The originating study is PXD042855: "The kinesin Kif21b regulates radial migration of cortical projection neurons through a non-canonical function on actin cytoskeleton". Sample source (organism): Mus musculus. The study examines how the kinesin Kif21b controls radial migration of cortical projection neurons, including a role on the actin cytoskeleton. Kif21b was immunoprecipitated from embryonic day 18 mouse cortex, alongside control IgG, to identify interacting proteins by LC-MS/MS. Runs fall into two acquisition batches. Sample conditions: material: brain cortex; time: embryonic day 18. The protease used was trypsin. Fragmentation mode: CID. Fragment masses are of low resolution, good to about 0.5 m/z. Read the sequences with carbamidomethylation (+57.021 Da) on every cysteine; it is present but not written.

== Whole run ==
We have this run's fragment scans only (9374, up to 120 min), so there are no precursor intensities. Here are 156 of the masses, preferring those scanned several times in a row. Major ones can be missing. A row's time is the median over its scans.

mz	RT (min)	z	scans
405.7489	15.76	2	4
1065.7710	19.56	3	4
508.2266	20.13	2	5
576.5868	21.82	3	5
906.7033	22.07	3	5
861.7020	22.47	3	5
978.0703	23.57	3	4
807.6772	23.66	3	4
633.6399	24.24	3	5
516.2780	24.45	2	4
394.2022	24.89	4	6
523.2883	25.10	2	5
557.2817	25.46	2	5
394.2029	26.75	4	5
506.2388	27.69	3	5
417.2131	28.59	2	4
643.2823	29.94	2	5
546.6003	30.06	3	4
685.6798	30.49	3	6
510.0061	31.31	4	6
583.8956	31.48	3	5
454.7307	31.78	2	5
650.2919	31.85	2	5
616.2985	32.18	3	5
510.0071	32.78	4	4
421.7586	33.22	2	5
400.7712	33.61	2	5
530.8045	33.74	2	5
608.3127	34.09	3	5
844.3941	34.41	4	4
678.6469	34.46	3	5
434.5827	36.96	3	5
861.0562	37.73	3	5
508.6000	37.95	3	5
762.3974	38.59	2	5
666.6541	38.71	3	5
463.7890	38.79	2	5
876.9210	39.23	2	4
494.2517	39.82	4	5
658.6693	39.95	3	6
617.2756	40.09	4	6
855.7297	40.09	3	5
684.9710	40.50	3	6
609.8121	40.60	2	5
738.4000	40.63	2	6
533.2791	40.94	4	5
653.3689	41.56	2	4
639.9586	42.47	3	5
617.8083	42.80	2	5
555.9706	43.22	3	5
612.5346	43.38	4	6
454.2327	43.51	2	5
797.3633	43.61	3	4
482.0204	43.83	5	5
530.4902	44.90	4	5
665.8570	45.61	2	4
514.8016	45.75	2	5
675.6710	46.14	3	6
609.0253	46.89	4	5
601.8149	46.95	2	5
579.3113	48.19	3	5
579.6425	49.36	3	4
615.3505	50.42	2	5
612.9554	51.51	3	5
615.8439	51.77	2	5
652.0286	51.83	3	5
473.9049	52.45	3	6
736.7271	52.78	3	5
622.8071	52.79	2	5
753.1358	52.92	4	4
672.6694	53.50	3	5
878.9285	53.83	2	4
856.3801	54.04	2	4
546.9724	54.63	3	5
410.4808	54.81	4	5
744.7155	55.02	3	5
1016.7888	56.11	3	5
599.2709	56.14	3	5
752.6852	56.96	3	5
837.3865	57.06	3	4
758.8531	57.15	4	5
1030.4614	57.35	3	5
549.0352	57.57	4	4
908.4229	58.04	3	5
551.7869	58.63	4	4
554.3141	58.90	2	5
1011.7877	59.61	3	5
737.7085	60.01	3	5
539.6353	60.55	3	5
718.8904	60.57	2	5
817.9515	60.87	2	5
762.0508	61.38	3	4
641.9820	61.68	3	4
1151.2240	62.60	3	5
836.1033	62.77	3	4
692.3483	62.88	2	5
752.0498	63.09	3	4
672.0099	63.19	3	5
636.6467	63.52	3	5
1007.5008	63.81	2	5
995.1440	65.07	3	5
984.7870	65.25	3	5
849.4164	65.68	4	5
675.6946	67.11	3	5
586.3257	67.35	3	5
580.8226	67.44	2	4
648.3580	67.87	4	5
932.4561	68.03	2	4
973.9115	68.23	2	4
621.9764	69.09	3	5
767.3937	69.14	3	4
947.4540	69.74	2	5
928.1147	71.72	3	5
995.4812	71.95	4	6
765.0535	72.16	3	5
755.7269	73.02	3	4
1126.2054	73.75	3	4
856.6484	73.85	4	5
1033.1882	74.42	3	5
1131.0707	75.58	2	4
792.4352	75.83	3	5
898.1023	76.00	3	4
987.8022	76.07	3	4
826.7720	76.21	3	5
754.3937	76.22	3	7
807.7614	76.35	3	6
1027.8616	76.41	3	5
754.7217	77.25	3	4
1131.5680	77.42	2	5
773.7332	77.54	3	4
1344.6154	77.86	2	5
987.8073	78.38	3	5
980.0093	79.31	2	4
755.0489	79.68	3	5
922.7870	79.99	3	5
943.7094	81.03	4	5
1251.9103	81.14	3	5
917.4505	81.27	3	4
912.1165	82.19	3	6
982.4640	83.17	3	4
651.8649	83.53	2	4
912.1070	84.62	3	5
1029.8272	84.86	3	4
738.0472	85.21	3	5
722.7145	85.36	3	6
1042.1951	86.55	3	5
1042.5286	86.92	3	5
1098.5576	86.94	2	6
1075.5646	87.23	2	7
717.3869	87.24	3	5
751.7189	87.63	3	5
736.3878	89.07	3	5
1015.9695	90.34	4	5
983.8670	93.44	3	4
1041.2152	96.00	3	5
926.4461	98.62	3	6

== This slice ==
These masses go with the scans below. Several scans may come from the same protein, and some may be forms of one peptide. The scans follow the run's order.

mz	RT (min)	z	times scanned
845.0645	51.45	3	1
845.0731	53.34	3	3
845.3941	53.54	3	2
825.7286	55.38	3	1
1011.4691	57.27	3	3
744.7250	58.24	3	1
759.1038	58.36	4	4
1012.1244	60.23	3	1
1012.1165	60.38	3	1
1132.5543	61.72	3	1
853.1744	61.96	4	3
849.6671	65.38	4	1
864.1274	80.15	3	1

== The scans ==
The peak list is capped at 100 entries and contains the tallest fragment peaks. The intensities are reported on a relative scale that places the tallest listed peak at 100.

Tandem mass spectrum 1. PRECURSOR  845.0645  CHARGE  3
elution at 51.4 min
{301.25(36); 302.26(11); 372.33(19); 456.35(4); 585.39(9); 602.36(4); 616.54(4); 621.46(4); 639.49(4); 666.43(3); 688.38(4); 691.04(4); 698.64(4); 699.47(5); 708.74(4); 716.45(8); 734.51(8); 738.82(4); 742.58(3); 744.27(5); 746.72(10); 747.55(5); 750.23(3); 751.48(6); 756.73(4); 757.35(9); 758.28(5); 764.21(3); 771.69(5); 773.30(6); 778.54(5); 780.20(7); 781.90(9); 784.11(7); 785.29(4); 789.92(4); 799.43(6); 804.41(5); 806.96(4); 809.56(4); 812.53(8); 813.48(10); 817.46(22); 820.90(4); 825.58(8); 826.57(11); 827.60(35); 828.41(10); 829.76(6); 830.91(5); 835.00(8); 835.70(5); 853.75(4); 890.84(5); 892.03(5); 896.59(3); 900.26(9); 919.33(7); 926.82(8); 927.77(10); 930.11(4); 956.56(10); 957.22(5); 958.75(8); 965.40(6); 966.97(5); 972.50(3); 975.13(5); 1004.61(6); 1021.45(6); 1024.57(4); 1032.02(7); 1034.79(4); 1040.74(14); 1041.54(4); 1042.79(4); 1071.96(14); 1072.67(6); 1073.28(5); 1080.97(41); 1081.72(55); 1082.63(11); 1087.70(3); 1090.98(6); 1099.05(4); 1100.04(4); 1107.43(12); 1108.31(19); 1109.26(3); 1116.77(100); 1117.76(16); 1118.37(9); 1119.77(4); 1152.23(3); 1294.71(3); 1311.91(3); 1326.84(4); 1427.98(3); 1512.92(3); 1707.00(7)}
Assignments:
301.25  y3
372.33  y4
585.39  y6
698.64  y7
716.45  b6-H2O
734.51  b6
757.35  y15(2+)
804.41  b15(2+)
809.56  y8-H2O
812.53  y16-H2O(2+)
817.46  b7-H2O
827.60  y8
828.41  y8 13C
957.22  y19(2+)
975.13  b18(2+)
1032.02  b19(2+)
1040.74  y10
1041.54  y10 13C
1081.72  b20(2+)
1108.31  b21-H2O(2+)
1116.77  b21(2+)
1294.71  y13-NH3
1311.91  y13
1512.92  y15
Candidate: EEM[Oxidation]SQLTGQ[Deamidated]NSGDVNVEINVAPGK
Confidence: 0.80
Next best: EEM[Oxidation]SQLTGQN[Deamidated]SGDVNVEINVAPGK 0.05
Positional isomers that this scan does not fully resolve.

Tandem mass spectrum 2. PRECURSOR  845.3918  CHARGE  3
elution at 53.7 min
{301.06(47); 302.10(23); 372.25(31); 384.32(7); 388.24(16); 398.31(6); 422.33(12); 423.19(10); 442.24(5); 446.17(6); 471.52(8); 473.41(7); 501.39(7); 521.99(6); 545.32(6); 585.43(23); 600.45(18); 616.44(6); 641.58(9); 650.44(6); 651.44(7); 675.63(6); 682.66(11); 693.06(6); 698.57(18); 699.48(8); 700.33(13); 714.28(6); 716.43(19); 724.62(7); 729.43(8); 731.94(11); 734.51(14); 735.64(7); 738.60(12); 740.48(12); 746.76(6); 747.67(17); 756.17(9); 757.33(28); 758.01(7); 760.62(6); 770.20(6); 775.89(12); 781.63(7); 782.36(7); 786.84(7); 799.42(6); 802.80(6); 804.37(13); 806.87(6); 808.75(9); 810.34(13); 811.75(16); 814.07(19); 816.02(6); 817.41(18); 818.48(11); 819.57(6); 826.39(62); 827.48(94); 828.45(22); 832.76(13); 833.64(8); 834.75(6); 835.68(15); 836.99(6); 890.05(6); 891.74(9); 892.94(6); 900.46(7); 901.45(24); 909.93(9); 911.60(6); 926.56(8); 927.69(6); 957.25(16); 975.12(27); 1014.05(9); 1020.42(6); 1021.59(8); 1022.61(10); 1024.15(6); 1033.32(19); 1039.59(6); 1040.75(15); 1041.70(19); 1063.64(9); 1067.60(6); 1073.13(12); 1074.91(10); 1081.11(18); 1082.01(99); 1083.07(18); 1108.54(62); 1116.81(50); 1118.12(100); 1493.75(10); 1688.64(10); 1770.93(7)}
Assignments:
301.06  y3
372.25  y4
388.24  b3-H2O
585.43  y6
698.57  y7
699.48  y7 13C
700.33  y14(2+)
716.43  b6-H2O
734.51  b6
735.64  b6 13C
738.60  b14-H2O(2+)
747.67  b14(2+)
757.33  y15(2+)
804.37  b15(2+)
817.41  b7-H2O
818.48  b7-H2O 13C
827.48  y8
828.45  y8 13C
900.46  y18(2+)
926.56  y9
957.25  y19(2+)
975.12  b18(2+)
1020.42  b9
1022.61  y10-H2O
1040.75  y10
1116.81  b21(2+)
1493.75  b14
1688.64  b16-H2O
Candidate: EEM[Oxidation]SQLTGQN[Deamidated]SGDVNVEINVAPGK with an M+1 precursor
Confidence: 0.85
Next best: anything else 0.15

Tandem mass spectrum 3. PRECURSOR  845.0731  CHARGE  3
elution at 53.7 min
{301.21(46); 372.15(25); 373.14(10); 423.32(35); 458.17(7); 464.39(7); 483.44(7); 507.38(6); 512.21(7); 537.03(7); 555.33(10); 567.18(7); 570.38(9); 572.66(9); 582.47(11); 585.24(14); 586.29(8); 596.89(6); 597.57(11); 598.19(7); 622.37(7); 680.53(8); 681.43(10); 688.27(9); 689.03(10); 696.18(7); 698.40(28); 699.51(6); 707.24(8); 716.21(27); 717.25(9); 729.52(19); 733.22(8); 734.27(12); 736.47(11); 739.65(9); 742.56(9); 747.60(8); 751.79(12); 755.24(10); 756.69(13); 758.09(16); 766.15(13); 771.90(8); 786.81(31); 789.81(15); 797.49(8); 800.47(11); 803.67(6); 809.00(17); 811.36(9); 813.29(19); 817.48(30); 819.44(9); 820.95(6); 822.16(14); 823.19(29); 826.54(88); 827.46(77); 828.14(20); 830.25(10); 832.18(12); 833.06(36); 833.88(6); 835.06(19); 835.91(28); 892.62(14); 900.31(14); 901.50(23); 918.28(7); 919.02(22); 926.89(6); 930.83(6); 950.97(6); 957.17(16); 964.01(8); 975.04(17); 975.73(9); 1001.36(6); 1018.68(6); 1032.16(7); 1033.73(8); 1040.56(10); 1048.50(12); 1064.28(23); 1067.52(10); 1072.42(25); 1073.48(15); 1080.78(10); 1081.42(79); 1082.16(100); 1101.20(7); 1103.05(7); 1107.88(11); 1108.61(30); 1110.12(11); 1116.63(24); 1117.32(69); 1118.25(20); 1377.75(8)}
Assignments:
301.21  y3
372.15  y4
570.38  y11(2+)
585.24  y6
698.40  y7
699.51  y7 13C
716.21  b6-H2O
717.25  b6-H2O 13C
734.27  b6
817.48  b7-H2O
900.31  y18(2+)
918.28  b17(2+)
957.17  y19(2+)
975.04  b18(2+)
1032.16  b19(2+)
1040.56  y10
1081.42  b20(2+)
1117.32  b21(2+)
Candidate: EEM[Oxidation]SQLTGQ[Deamidated]NSGDVNVEINVAPGK
Confidence: 0.65
Next best: EEM[Oxidation]SQLTGQN[Deamidated]SGDVNVEINVAPGK 0.25
Positional isomers that this scan does not fully resolve.

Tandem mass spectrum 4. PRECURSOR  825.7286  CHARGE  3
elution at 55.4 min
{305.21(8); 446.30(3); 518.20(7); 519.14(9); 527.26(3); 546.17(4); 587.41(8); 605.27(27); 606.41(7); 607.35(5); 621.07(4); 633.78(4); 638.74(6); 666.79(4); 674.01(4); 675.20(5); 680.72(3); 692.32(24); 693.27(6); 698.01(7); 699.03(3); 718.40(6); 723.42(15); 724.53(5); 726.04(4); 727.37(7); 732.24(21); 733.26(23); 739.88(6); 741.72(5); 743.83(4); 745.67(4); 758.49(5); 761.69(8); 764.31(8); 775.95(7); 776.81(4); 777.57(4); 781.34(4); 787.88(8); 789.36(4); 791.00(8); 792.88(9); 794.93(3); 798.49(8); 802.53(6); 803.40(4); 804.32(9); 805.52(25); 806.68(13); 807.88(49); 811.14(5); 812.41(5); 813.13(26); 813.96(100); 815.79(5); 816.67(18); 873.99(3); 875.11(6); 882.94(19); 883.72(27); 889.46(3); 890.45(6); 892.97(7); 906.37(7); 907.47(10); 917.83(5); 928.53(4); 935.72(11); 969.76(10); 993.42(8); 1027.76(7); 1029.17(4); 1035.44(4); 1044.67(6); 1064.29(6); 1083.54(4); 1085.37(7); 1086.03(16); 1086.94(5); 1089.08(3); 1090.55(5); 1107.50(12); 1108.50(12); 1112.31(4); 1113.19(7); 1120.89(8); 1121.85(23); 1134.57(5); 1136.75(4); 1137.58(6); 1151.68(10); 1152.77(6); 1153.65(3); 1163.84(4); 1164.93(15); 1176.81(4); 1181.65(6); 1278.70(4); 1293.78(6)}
Assignments:
305.21  y3
518.20  y5
605.27  y6
606.41  y6 13C
692.32  y7
693.27  y7 13C
805.52  y8
806.68  y8 13C
906.37  y9
993.42  y10
1086.03  b22(2+)
1108.50  b11
1121.85  b23(2+)
1164.93  y24(2+) or b24(2+)
1181.65  y12
Candidate: M[Oxidation]SGDLSSN[Deamidated]VTVSVTSSTISSNVASK
Confidence: 0.40
Next best: M[Oxidation]SGDLSSNVTVSVTSSTISSNVASK with an M+1 precursor 0.30; anything else 0.30

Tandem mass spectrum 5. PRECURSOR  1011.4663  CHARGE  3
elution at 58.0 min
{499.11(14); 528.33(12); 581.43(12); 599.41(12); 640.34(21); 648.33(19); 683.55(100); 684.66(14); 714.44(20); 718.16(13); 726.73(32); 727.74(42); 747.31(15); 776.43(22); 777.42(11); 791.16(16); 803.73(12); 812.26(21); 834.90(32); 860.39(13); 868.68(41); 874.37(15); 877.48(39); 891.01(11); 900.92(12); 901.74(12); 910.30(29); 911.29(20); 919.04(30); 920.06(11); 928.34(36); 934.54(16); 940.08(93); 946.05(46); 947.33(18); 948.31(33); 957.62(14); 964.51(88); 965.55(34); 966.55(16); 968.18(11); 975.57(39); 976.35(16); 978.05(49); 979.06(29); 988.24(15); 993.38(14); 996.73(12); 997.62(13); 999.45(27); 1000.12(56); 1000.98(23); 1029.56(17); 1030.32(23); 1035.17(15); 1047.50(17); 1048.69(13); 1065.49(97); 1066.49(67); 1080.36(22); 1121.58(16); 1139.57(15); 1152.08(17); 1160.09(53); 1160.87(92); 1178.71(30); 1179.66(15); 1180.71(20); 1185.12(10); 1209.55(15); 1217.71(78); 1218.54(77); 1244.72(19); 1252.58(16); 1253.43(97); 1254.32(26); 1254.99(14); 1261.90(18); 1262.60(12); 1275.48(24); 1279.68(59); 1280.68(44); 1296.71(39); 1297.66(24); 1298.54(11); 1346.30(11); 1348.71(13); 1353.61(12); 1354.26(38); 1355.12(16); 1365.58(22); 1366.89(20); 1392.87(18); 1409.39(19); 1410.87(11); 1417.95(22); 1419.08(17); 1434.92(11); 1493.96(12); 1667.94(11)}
Assignments:
528.33  b5
599.41  b6
640.34  y11(2+)
648.33  y5
714.44  b7
726.73  b13(2+)
776.43  y6
777.42  y6 13C
791.16  y14(2+)
834.90  y15(2+)
868.68  b16-H2O(2+)
874.37  b8
877.48  y7
891.01  y16(2+)
919.04  b17-H2O(2+)
928.34  b17(2+)
948.31  y17(2+)
964.51  y8
965.55  y8 13C
975.57  b9 or b18-H2O(2+)
978.05  y26(3+)
1029.56  y18(2+)
1035.17  b19(2+)
1047.50  y9-H2O
1048.69  y9-H2O 13C
1065.49  y9
1066.49  y9 13C
1080.36  y19(2+)
1160.09  y20(2+)
1178.71  y10
1179.66  y10 13C
1217.71  y21(2+)
1252.58  b11
1253.43  y22(2+)
1279.68  y11
1280.68  y11 13C
1296.71  y23(2+)
1353.61  y24(2+)
1365.58  b12
1392.87  y12
1417.95  y25(2+)
1493.96  y13
1667.94  y15
Candidate: TPQNSADCTYNLSSTLTLTSTQYNSHK
Confidence: 0.99

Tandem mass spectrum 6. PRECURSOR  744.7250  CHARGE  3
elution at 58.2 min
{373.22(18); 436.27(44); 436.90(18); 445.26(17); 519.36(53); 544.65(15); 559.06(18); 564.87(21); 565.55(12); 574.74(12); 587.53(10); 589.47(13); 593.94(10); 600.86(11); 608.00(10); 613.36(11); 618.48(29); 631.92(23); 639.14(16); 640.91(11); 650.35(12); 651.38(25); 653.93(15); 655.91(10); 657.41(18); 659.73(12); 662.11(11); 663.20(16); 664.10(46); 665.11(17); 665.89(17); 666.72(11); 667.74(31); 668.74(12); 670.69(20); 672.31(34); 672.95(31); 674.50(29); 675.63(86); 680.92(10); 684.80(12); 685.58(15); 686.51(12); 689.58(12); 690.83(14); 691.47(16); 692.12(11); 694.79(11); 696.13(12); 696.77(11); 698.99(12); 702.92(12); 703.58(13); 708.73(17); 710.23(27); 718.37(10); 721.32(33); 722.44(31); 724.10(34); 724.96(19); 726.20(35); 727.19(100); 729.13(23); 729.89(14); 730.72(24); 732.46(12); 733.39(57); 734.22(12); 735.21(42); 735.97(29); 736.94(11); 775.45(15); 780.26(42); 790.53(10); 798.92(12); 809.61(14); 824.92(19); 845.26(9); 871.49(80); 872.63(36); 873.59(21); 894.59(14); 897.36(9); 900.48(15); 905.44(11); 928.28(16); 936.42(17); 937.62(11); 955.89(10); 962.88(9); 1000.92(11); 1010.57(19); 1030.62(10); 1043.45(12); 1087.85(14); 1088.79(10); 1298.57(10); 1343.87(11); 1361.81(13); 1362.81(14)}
Assignments:
445.26  b4
544.65  y11(2+)
593.94  y12(2+)
618.48  y6
657.41  b6-NH3 or y7-H2O
672.95  y14(2+)
674.50  b6
675.63  y7
775.45  b7
780.26  y16(2+)
871.49  y9
872.63  y9 13C
894.59  y18(2+)
1087.85  y11
1088.79  y11 13C
1361.81  b13
Candidate: DVVMTQTP[Oxidation]ASVSEPVGGTVTIK
Confidence: 0.35
Next best: anything else 0.65

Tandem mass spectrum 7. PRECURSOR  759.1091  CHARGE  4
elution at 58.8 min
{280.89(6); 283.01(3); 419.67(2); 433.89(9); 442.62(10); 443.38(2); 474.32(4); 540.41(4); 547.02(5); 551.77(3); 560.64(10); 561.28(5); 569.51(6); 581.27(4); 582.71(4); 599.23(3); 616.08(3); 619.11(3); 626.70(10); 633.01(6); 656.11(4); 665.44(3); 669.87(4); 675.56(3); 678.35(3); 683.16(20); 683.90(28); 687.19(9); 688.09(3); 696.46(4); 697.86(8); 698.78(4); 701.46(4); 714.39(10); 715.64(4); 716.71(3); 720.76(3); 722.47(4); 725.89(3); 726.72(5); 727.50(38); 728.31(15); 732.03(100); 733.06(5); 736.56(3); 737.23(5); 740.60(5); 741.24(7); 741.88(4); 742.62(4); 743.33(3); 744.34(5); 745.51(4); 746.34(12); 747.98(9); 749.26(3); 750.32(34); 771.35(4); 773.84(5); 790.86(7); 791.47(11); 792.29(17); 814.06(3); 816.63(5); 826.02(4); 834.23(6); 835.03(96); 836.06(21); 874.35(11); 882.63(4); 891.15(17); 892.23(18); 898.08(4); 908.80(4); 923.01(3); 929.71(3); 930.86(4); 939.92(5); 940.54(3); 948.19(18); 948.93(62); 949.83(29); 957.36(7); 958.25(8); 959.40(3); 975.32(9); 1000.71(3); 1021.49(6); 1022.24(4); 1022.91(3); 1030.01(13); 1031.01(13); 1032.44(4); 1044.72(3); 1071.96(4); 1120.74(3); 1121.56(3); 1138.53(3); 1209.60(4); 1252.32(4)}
Assignments:
599.23  b6
687.19  y18(3+)
714.39  b7
747.98  y13(2+)
791.47  y14(2+)
835.03  y15(2+)
874.35  b8
948.93  y17(2+)
958.25  b9-NH3
959.40  b9-NH3 13C
975.32  b9
1030.01  y18(2+)
1138.53  b10
Candidate: TPQNSADCTYNLSSTLTLTSTQ[Deamidated]YNSHK
Confidence: 0.30
Next best: TPQNSADCTYNLSSTLTLTSTQYN[Deamidated]SHK 0.30; TPQNSADCTYNLSSTLTLTSTQYNSHK with an M+1 precursor 0.25; anything else 0.15

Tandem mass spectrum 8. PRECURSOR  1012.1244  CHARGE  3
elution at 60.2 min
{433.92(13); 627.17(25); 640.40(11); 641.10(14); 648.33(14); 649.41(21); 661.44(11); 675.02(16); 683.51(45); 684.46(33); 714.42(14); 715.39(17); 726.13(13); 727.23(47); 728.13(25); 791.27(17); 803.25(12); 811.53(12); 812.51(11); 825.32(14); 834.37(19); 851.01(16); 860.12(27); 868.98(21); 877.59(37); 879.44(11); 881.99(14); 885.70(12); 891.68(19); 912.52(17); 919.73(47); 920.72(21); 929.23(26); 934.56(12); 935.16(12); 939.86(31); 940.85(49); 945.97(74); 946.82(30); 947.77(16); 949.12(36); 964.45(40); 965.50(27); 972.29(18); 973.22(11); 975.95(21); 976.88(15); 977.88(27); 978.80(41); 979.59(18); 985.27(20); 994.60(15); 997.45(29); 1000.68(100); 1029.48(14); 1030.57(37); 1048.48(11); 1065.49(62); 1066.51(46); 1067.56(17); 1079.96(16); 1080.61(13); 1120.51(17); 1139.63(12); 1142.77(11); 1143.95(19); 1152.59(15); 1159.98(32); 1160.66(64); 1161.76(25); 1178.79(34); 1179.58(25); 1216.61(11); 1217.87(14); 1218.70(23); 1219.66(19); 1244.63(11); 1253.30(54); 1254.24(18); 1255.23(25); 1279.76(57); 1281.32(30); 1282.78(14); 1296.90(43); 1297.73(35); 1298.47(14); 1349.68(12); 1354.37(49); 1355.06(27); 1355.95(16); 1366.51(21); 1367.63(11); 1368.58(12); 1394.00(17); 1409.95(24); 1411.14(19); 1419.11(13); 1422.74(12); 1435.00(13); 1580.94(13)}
Assignments:
648.33  y5
715.39  b7
727.23  b13(2+)
791.27  y14(2+)
877.59  y7
919.73  b17-H2O(2+)
945.97  y25(3+)
964.45  y8
965.50  y8 13C
985.27  b18(2+)
1029.48  y18(2+)
1048.48  y9-NH3
1065.49  y9
1066.51  y9 13C
1139.63  b10
1159.98  y20(2+)
1178.79  y10
1217.87  y21(2+)
1253.30  y22(2+)
1279.76  y11
1296.90  y23(2+)
1354.37  y24(2+)
1580.94  y14
Candidate: TPQN[Deamidated]SADCTYNLSSTLTLTSTQYNSHK with an M+1 precursor
Confidence: 0.40
Next best: TPQN[Deamidated]SADCTYN[Deamidated]LSSTLTLTSTQYNSHK 0.15; TPQ[Deamidated]N[Deamidated]SADCTYNLSSTLTLTSTQYNSHK 0.10; TPQ[Deamidated]NSADCTYN[Deamidated]LSSTLTLTSTQYNSHK 0.10; anything else 0.25

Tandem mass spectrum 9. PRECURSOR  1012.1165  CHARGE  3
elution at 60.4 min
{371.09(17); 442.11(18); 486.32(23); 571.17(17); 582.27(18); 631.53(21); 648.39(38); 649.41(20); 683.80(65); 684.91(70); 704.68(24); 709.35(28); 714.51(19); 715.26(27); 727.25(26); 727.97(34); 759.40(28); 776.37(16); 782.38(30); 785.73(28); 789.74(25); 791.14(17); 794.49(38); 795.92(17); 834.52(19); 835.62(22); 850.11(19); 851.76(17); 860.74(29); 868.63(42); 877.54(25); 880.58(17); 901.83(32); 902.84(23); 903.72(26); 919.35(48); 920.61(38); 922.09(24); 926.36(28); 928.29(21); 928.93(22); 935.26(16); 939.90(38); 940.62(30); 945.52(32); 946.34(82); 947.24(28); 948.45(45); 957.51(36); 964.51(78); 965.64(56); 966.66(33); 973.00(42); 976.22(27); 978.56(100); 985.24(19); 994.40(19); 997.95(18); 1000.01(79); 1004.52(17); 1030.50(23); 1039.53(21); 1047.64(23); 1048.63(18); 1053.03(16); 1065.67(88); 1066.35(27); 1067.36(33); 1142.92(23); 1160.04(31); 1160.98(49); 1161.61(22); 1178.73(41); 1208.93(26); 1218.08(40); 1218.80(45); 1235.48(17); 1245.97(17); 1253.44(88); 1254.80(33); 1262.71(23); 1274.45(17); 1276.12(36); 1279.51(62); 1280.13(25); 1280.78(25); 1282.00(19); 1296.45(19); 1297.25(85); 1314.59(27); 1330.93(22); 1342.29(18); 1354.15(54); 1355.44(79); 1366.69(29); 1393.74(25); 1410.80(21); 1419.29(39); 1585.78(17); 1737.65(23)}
Assignments:
371.09  y3
442.11  b4
582.27  b6-H2O
648.39  y5
649.41  y5 13C
715.26  b7
727.97  b13(2+)
759.40  y6-NH3
776.37  y6
791.14  y14(2+)
834.52  y15(2+)
877.54  y7
928.93  b17(2+)
946.34  y25(3+)
948.45  y17(2+)
964.51  y8
965.64  y8 13C
978.56  y26(3+)
1030.50  y18(2+)
1047.64  y9-H2O
1048.63  y9-H2O 13C
1065.67  y9
1160.98  y20(2+)
1161.61  y10-NH3
1178.73  y10
1218.08  y21(2+)
1253.44  y22(2+)
1262.71  y11-NH3
1279.51  y11
1297.25  y23(2+)
1354.15  y24(2+)
Candidate: TPQ[Deamidated]NSADCTYN[Deamidated]LSSTLTLTSTQYNSHK
Confidence: 0.40
Next best: TPQN[Deamidated]SADCTYN[Deamidated]LSSTLTLTSTQYNSHK 0.25; TPQNSADCTYN[Deamidated]LSSTLTLTSTQYNSHK with an M+1 precursor 0.20; TPQN[Deamidated]SADCTYNLSSTLTLTSTQYNSHK with an M+1 precursor 0.05

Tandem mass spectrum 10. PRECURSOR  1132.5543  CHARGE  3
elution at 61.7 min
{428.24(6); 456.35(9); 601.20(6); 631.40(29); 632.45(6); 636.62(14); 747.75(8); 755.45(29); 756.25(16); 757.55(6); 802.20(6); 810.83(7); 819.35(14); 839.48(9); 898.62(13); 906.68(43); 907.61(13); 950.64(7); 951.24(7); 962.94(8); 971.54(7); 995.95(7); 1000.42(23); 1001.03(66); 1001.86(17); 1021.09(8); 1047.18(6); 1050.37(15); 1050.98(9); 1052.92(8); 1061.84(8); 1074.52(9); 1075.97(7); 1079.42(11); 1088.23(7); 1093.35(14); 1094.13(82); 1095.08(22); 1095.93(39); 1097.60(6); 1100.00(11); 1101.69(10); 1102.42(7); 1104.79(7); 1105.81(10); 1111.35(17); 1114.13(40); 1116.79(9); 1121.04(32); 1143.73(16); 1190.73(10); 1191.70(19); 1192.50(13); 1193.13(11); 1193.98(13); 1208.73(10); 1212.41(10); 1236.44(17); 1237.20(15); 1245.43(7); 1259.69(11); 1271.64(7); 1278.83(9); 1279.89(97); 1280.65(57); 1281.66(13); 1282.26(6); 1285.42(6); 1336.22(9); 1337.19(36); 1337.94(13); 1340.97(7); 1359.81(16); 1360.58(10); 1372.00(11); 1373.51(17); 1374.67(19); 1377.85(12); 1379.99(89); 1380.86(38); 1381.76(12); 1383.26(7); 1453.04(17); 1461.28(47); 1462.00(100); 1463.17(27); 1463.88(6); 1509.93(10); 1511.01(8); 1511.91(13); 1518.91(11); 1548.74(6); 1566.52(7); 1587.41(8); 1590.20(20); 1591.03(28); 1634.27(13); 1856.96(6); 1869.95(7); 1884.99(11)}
Assignments:
631.40  y6
632.45  y6 13C
755.45  y14(2+)
839.48  y8
906.68  y17(2+)
950.64  y18(2+)
1001.03  y19(2+)
1050.37  y20(2+)
1094.13  y21(2+)
1143.73  y22(2+)
1193.13  y23(2+)
1212.41  y11
1236.44  y24(2+)
1379.99  y27(2+)
1383.26  b27(2+)
1462.00  y28(2+)
1509.93  y14 or y29-NH3(2+)
1590.20  y31(2+)
1634.27  y32(2+)
1869.95  b19-NH3
Candidate: Q[Deamidated]SSGLYSLSSVVSVTSSSQ[Deamidated]PVTCNVAHPATNTK
Confidence: 0.70
Next best: QSSGLYSLSSVVSVTSSSQ[Deamidated]PVTCNVAHPATNTK with an M+1 precursor 0.05; anything else 0.25

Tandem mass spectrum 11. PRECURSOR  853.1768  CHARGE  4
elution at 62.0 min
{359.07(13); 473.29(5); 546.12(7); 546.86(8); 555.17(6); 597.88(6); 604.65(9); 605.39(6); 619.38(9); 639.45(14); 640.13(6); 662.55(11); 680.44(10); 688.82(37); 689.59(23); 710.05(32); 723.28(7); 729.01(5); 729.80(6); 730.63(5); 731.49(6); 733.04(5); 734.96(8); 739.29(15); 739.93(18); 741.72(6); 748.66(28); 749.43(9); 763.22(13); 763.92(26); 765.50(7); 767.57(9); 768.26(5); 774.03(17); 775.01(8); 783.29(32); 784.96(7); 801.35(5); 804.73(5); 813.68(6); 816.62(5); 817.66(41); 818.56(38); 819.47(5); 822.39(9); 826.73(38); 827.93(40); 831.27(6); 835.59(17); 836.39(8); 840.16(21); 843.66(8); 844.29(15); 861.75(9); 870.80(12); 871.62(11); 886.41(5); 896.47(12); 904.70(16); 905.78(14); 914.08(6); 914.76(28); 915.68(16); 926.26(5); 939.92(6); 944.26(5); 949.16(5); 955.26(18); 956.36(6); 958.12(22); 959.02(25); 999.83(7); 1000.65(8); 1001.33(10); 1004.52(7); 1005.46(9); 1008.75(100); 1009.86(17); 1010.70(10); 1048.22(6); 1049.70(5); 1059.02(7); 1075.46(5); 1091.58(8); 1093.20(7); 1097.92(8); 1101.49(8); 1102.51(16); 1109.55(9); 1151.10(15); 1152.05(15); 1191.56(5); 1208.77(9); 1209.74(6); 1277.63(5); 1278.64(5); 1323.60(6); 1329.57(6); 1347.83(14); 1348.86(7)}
Assignments:
473.29  b5
723.28  b7
768.26  y7
783.29  b16-H2O(2+)
822.39  y8-NH3
826.73  b17-H2O(2+)
835.59  b17(2+)
914.76  y17(2+)
958.12  y18(2+)
1008.75  y19(2+)
1091.58  b11-H2O
1101.49  y21(2+)
1109.55  b11
1151.10  y22(2+)
1208.77  b12
1209.74  b12 13C
Candidate: QSSGLYSLSSVVSVTSSSQP[Oxidation]VTCNVAHPATNTK
Confidence: 0.30
Next best: anything else 0.70

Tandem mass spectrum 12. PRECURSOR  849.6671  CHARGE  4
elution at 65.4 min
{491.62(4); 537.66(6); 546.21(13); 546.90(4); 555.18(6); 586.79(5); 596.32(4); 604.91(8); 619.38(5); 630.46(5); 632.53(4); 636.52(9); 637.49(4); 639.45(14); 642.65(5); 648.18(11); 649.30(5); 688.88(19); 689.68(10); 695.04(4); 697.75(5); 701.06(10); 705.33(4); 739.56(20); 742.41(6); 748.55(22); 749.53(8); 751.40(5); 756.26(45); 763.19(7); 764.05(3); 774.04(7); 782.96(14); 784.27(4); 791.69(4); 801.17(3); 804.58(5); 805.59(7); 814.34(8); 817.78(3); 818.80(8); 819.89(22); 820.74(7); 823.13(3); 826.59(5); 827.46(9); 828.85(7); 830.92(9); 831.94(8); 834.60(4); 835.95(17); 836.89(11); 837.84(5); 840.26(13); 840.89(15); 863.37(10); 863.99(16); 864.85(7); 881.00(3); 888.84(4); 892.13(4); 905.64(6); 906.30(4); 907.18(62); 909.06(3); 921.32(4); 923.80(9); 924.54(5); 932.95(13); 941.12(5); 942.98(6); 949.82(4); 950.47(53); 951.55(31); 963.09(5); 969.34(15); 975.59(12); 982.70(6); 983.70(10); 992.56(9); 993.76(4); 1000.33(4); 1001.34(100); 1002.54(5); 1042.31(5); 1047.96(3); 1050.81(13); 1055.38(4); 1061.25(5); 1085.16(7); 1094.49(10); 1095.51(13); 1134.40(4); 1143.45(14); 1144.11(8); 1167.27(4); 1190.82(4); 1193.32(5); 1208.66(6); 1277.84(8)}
Assignments:
632.53  y6
636.52  b6
637.49  b6 13C
701.06  y20(3+)
756.26  y14(2+)
907.18  y17(2+)
950.47  y18(2+)
1001.34  y19(2+)
1050.81  y20(2+)
1094.49  y21(2+)
1208.66  b12
1277.84  b13-H2O
Candidate: QSSGLYSLSSVVSVTSSSQPVTCNVAHPATN[Deamidated]TK with an M+1 precursor
Confidence: 0.75
Next best: QSSGLYSLSSVVSVTSSSQPVTCN[Deamidated]VAHPATN[Deamidated]TK 0.10; anything else 0.15

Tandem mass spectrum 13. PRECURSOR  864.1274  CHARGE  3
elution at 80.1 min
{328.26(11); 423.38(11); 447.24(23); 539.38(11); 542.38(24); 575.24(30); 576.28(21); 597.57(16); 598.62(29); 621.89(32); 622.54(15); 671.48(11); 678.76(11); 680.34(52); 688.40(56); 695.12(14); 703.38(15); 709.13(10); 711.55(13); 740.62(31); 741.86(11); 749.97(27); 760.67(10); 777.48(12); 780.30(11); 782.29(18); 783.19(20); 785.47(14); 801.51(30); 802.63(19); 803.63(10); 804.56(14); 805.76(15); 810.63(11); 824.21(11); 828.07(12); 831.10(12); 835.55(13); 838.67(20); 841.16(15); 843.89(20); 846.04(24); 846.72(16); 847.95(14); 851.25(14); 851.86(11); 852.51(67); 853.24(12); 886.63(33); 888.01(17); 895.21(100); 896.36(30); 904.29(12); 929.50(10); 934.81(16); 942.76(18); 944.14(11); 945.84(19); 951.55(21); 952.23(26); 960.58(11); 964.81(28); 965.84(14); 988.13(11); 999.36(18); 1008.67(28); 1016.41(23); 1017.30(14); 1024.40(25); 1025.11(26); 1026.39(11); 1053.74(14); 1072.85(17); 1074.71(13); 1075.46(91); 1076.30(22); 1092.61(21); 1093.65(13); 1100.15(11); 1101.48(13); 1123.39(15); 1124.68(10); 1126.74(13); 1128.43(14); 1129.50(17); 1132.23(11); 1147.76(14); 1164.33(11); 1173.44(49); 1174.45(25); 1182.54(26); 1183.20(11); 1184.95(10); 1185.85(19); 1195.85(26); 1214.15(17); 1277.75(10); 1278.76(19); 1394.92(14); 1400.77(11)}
Assignments:
328.26  b3
447.24  y4
542.38  b5
575.24  y5
688.40  y6
749.97  b14(2+)
760.67  y13(2+)
801.51  y7
802.63  y7 13C
886.63  b16-H2O(2+)
895.21  b16(2+)
952.23  b17(2+)
1008.67  b18(2+)
1025.11  y18(2+)
1072.85  b19(2+)
1075.46  y19(2+)
1092.61  y9
1093.65  y9 13C
1129.50  b20(2+)
1132.23  y20(2+)
1173.44  b21(2+)
1182.54  y21(2+)
1277.75  y11
Candidate: IITITGTQDQIQ[Deamidated]NAQYLLQNSVK
Confidence: 0.35
Next best: IITITGTQDQIQN[Deamidated]AQYLLQNSVK 0.20; IITITGTQDQ[Deamidated]IQNAQYLLQNSVK 0.20; IITITGTQDQIQNAQ[Deamidated]YLLQNSVK 0.10; anything else 0.15
Positional isomers that this scan does not fully resolve.

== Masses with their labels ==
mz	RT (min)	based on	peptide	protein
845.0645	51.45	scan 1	EEM[Oxidation]SQLTGQ[Deamidated]NSGDVNVEINVAPGK (site uncertain)	KRT9 of Homo sapiens (or a close relative), a contaminant
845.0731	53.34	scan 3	EEM[Oxidation]SQLTGQ[Deamidated]NSGDVNVEINVAPGK (site uncertain)	KRT9 of Homo sapiens (or a close relative), a contaminant
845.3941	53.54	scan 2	EEM[Oxidation]SQLTGQN[Deamidated]SGDVNVEINVAPGK with an M+1 precursor	KRT9 of Homo sapiens (or a close relative), a contaminant
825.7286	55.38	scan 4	M[Oxidation]SGDLSSN[Deamidated]VTVSVTSSTISSNVASK (only a guess)	KRT2 of Homo sapiens (or a close relative), a contaminant, if the peptide is right
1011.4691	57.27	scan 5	TPQNSADCTYNLSSTLTLTSTQYNSHK	-
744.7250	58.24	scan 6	DVVMTQTP[Oxidation]ASVSEPVGGTVTIK (only a guess)	-
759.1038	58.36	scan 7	TPQNSADCTYNLSSTLTLTSTQ[Deamidated]YNSHK (modification uncertain)	-
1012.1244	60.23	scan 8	TPQN[Deamidated]SADCTYNLSSTLTLTSTQYNSHK with an M+1 precursor (only a guess)	-
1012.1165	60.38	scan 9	TPQ[Deamidated]NSADCTYN[Deamidated]LSSTLTLTSTQYNSHK (modification uncertain)	-
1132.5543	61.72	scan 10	Q[Deamidated]SSGLYSLSSVVSVTSSSQ[Deamidated]PVTCNVAHPATNTK (uncertain)	-
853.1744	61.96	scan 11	QSSGLYSLSSVVSVTSSSQP[Oxidation]VTCNVAHPATNTK (only a guess)	-
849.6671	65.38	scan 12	QSSGLYSLSSVVSVTSSSQPVTCNVAHPATN[Deamidated]TK with an M+1 precursor (modification uncertain)	-
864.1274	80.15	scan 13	IITITGTQDQIQ[Deamidated]NAQYLLQNSVK (site uncertain)	Hnrnpk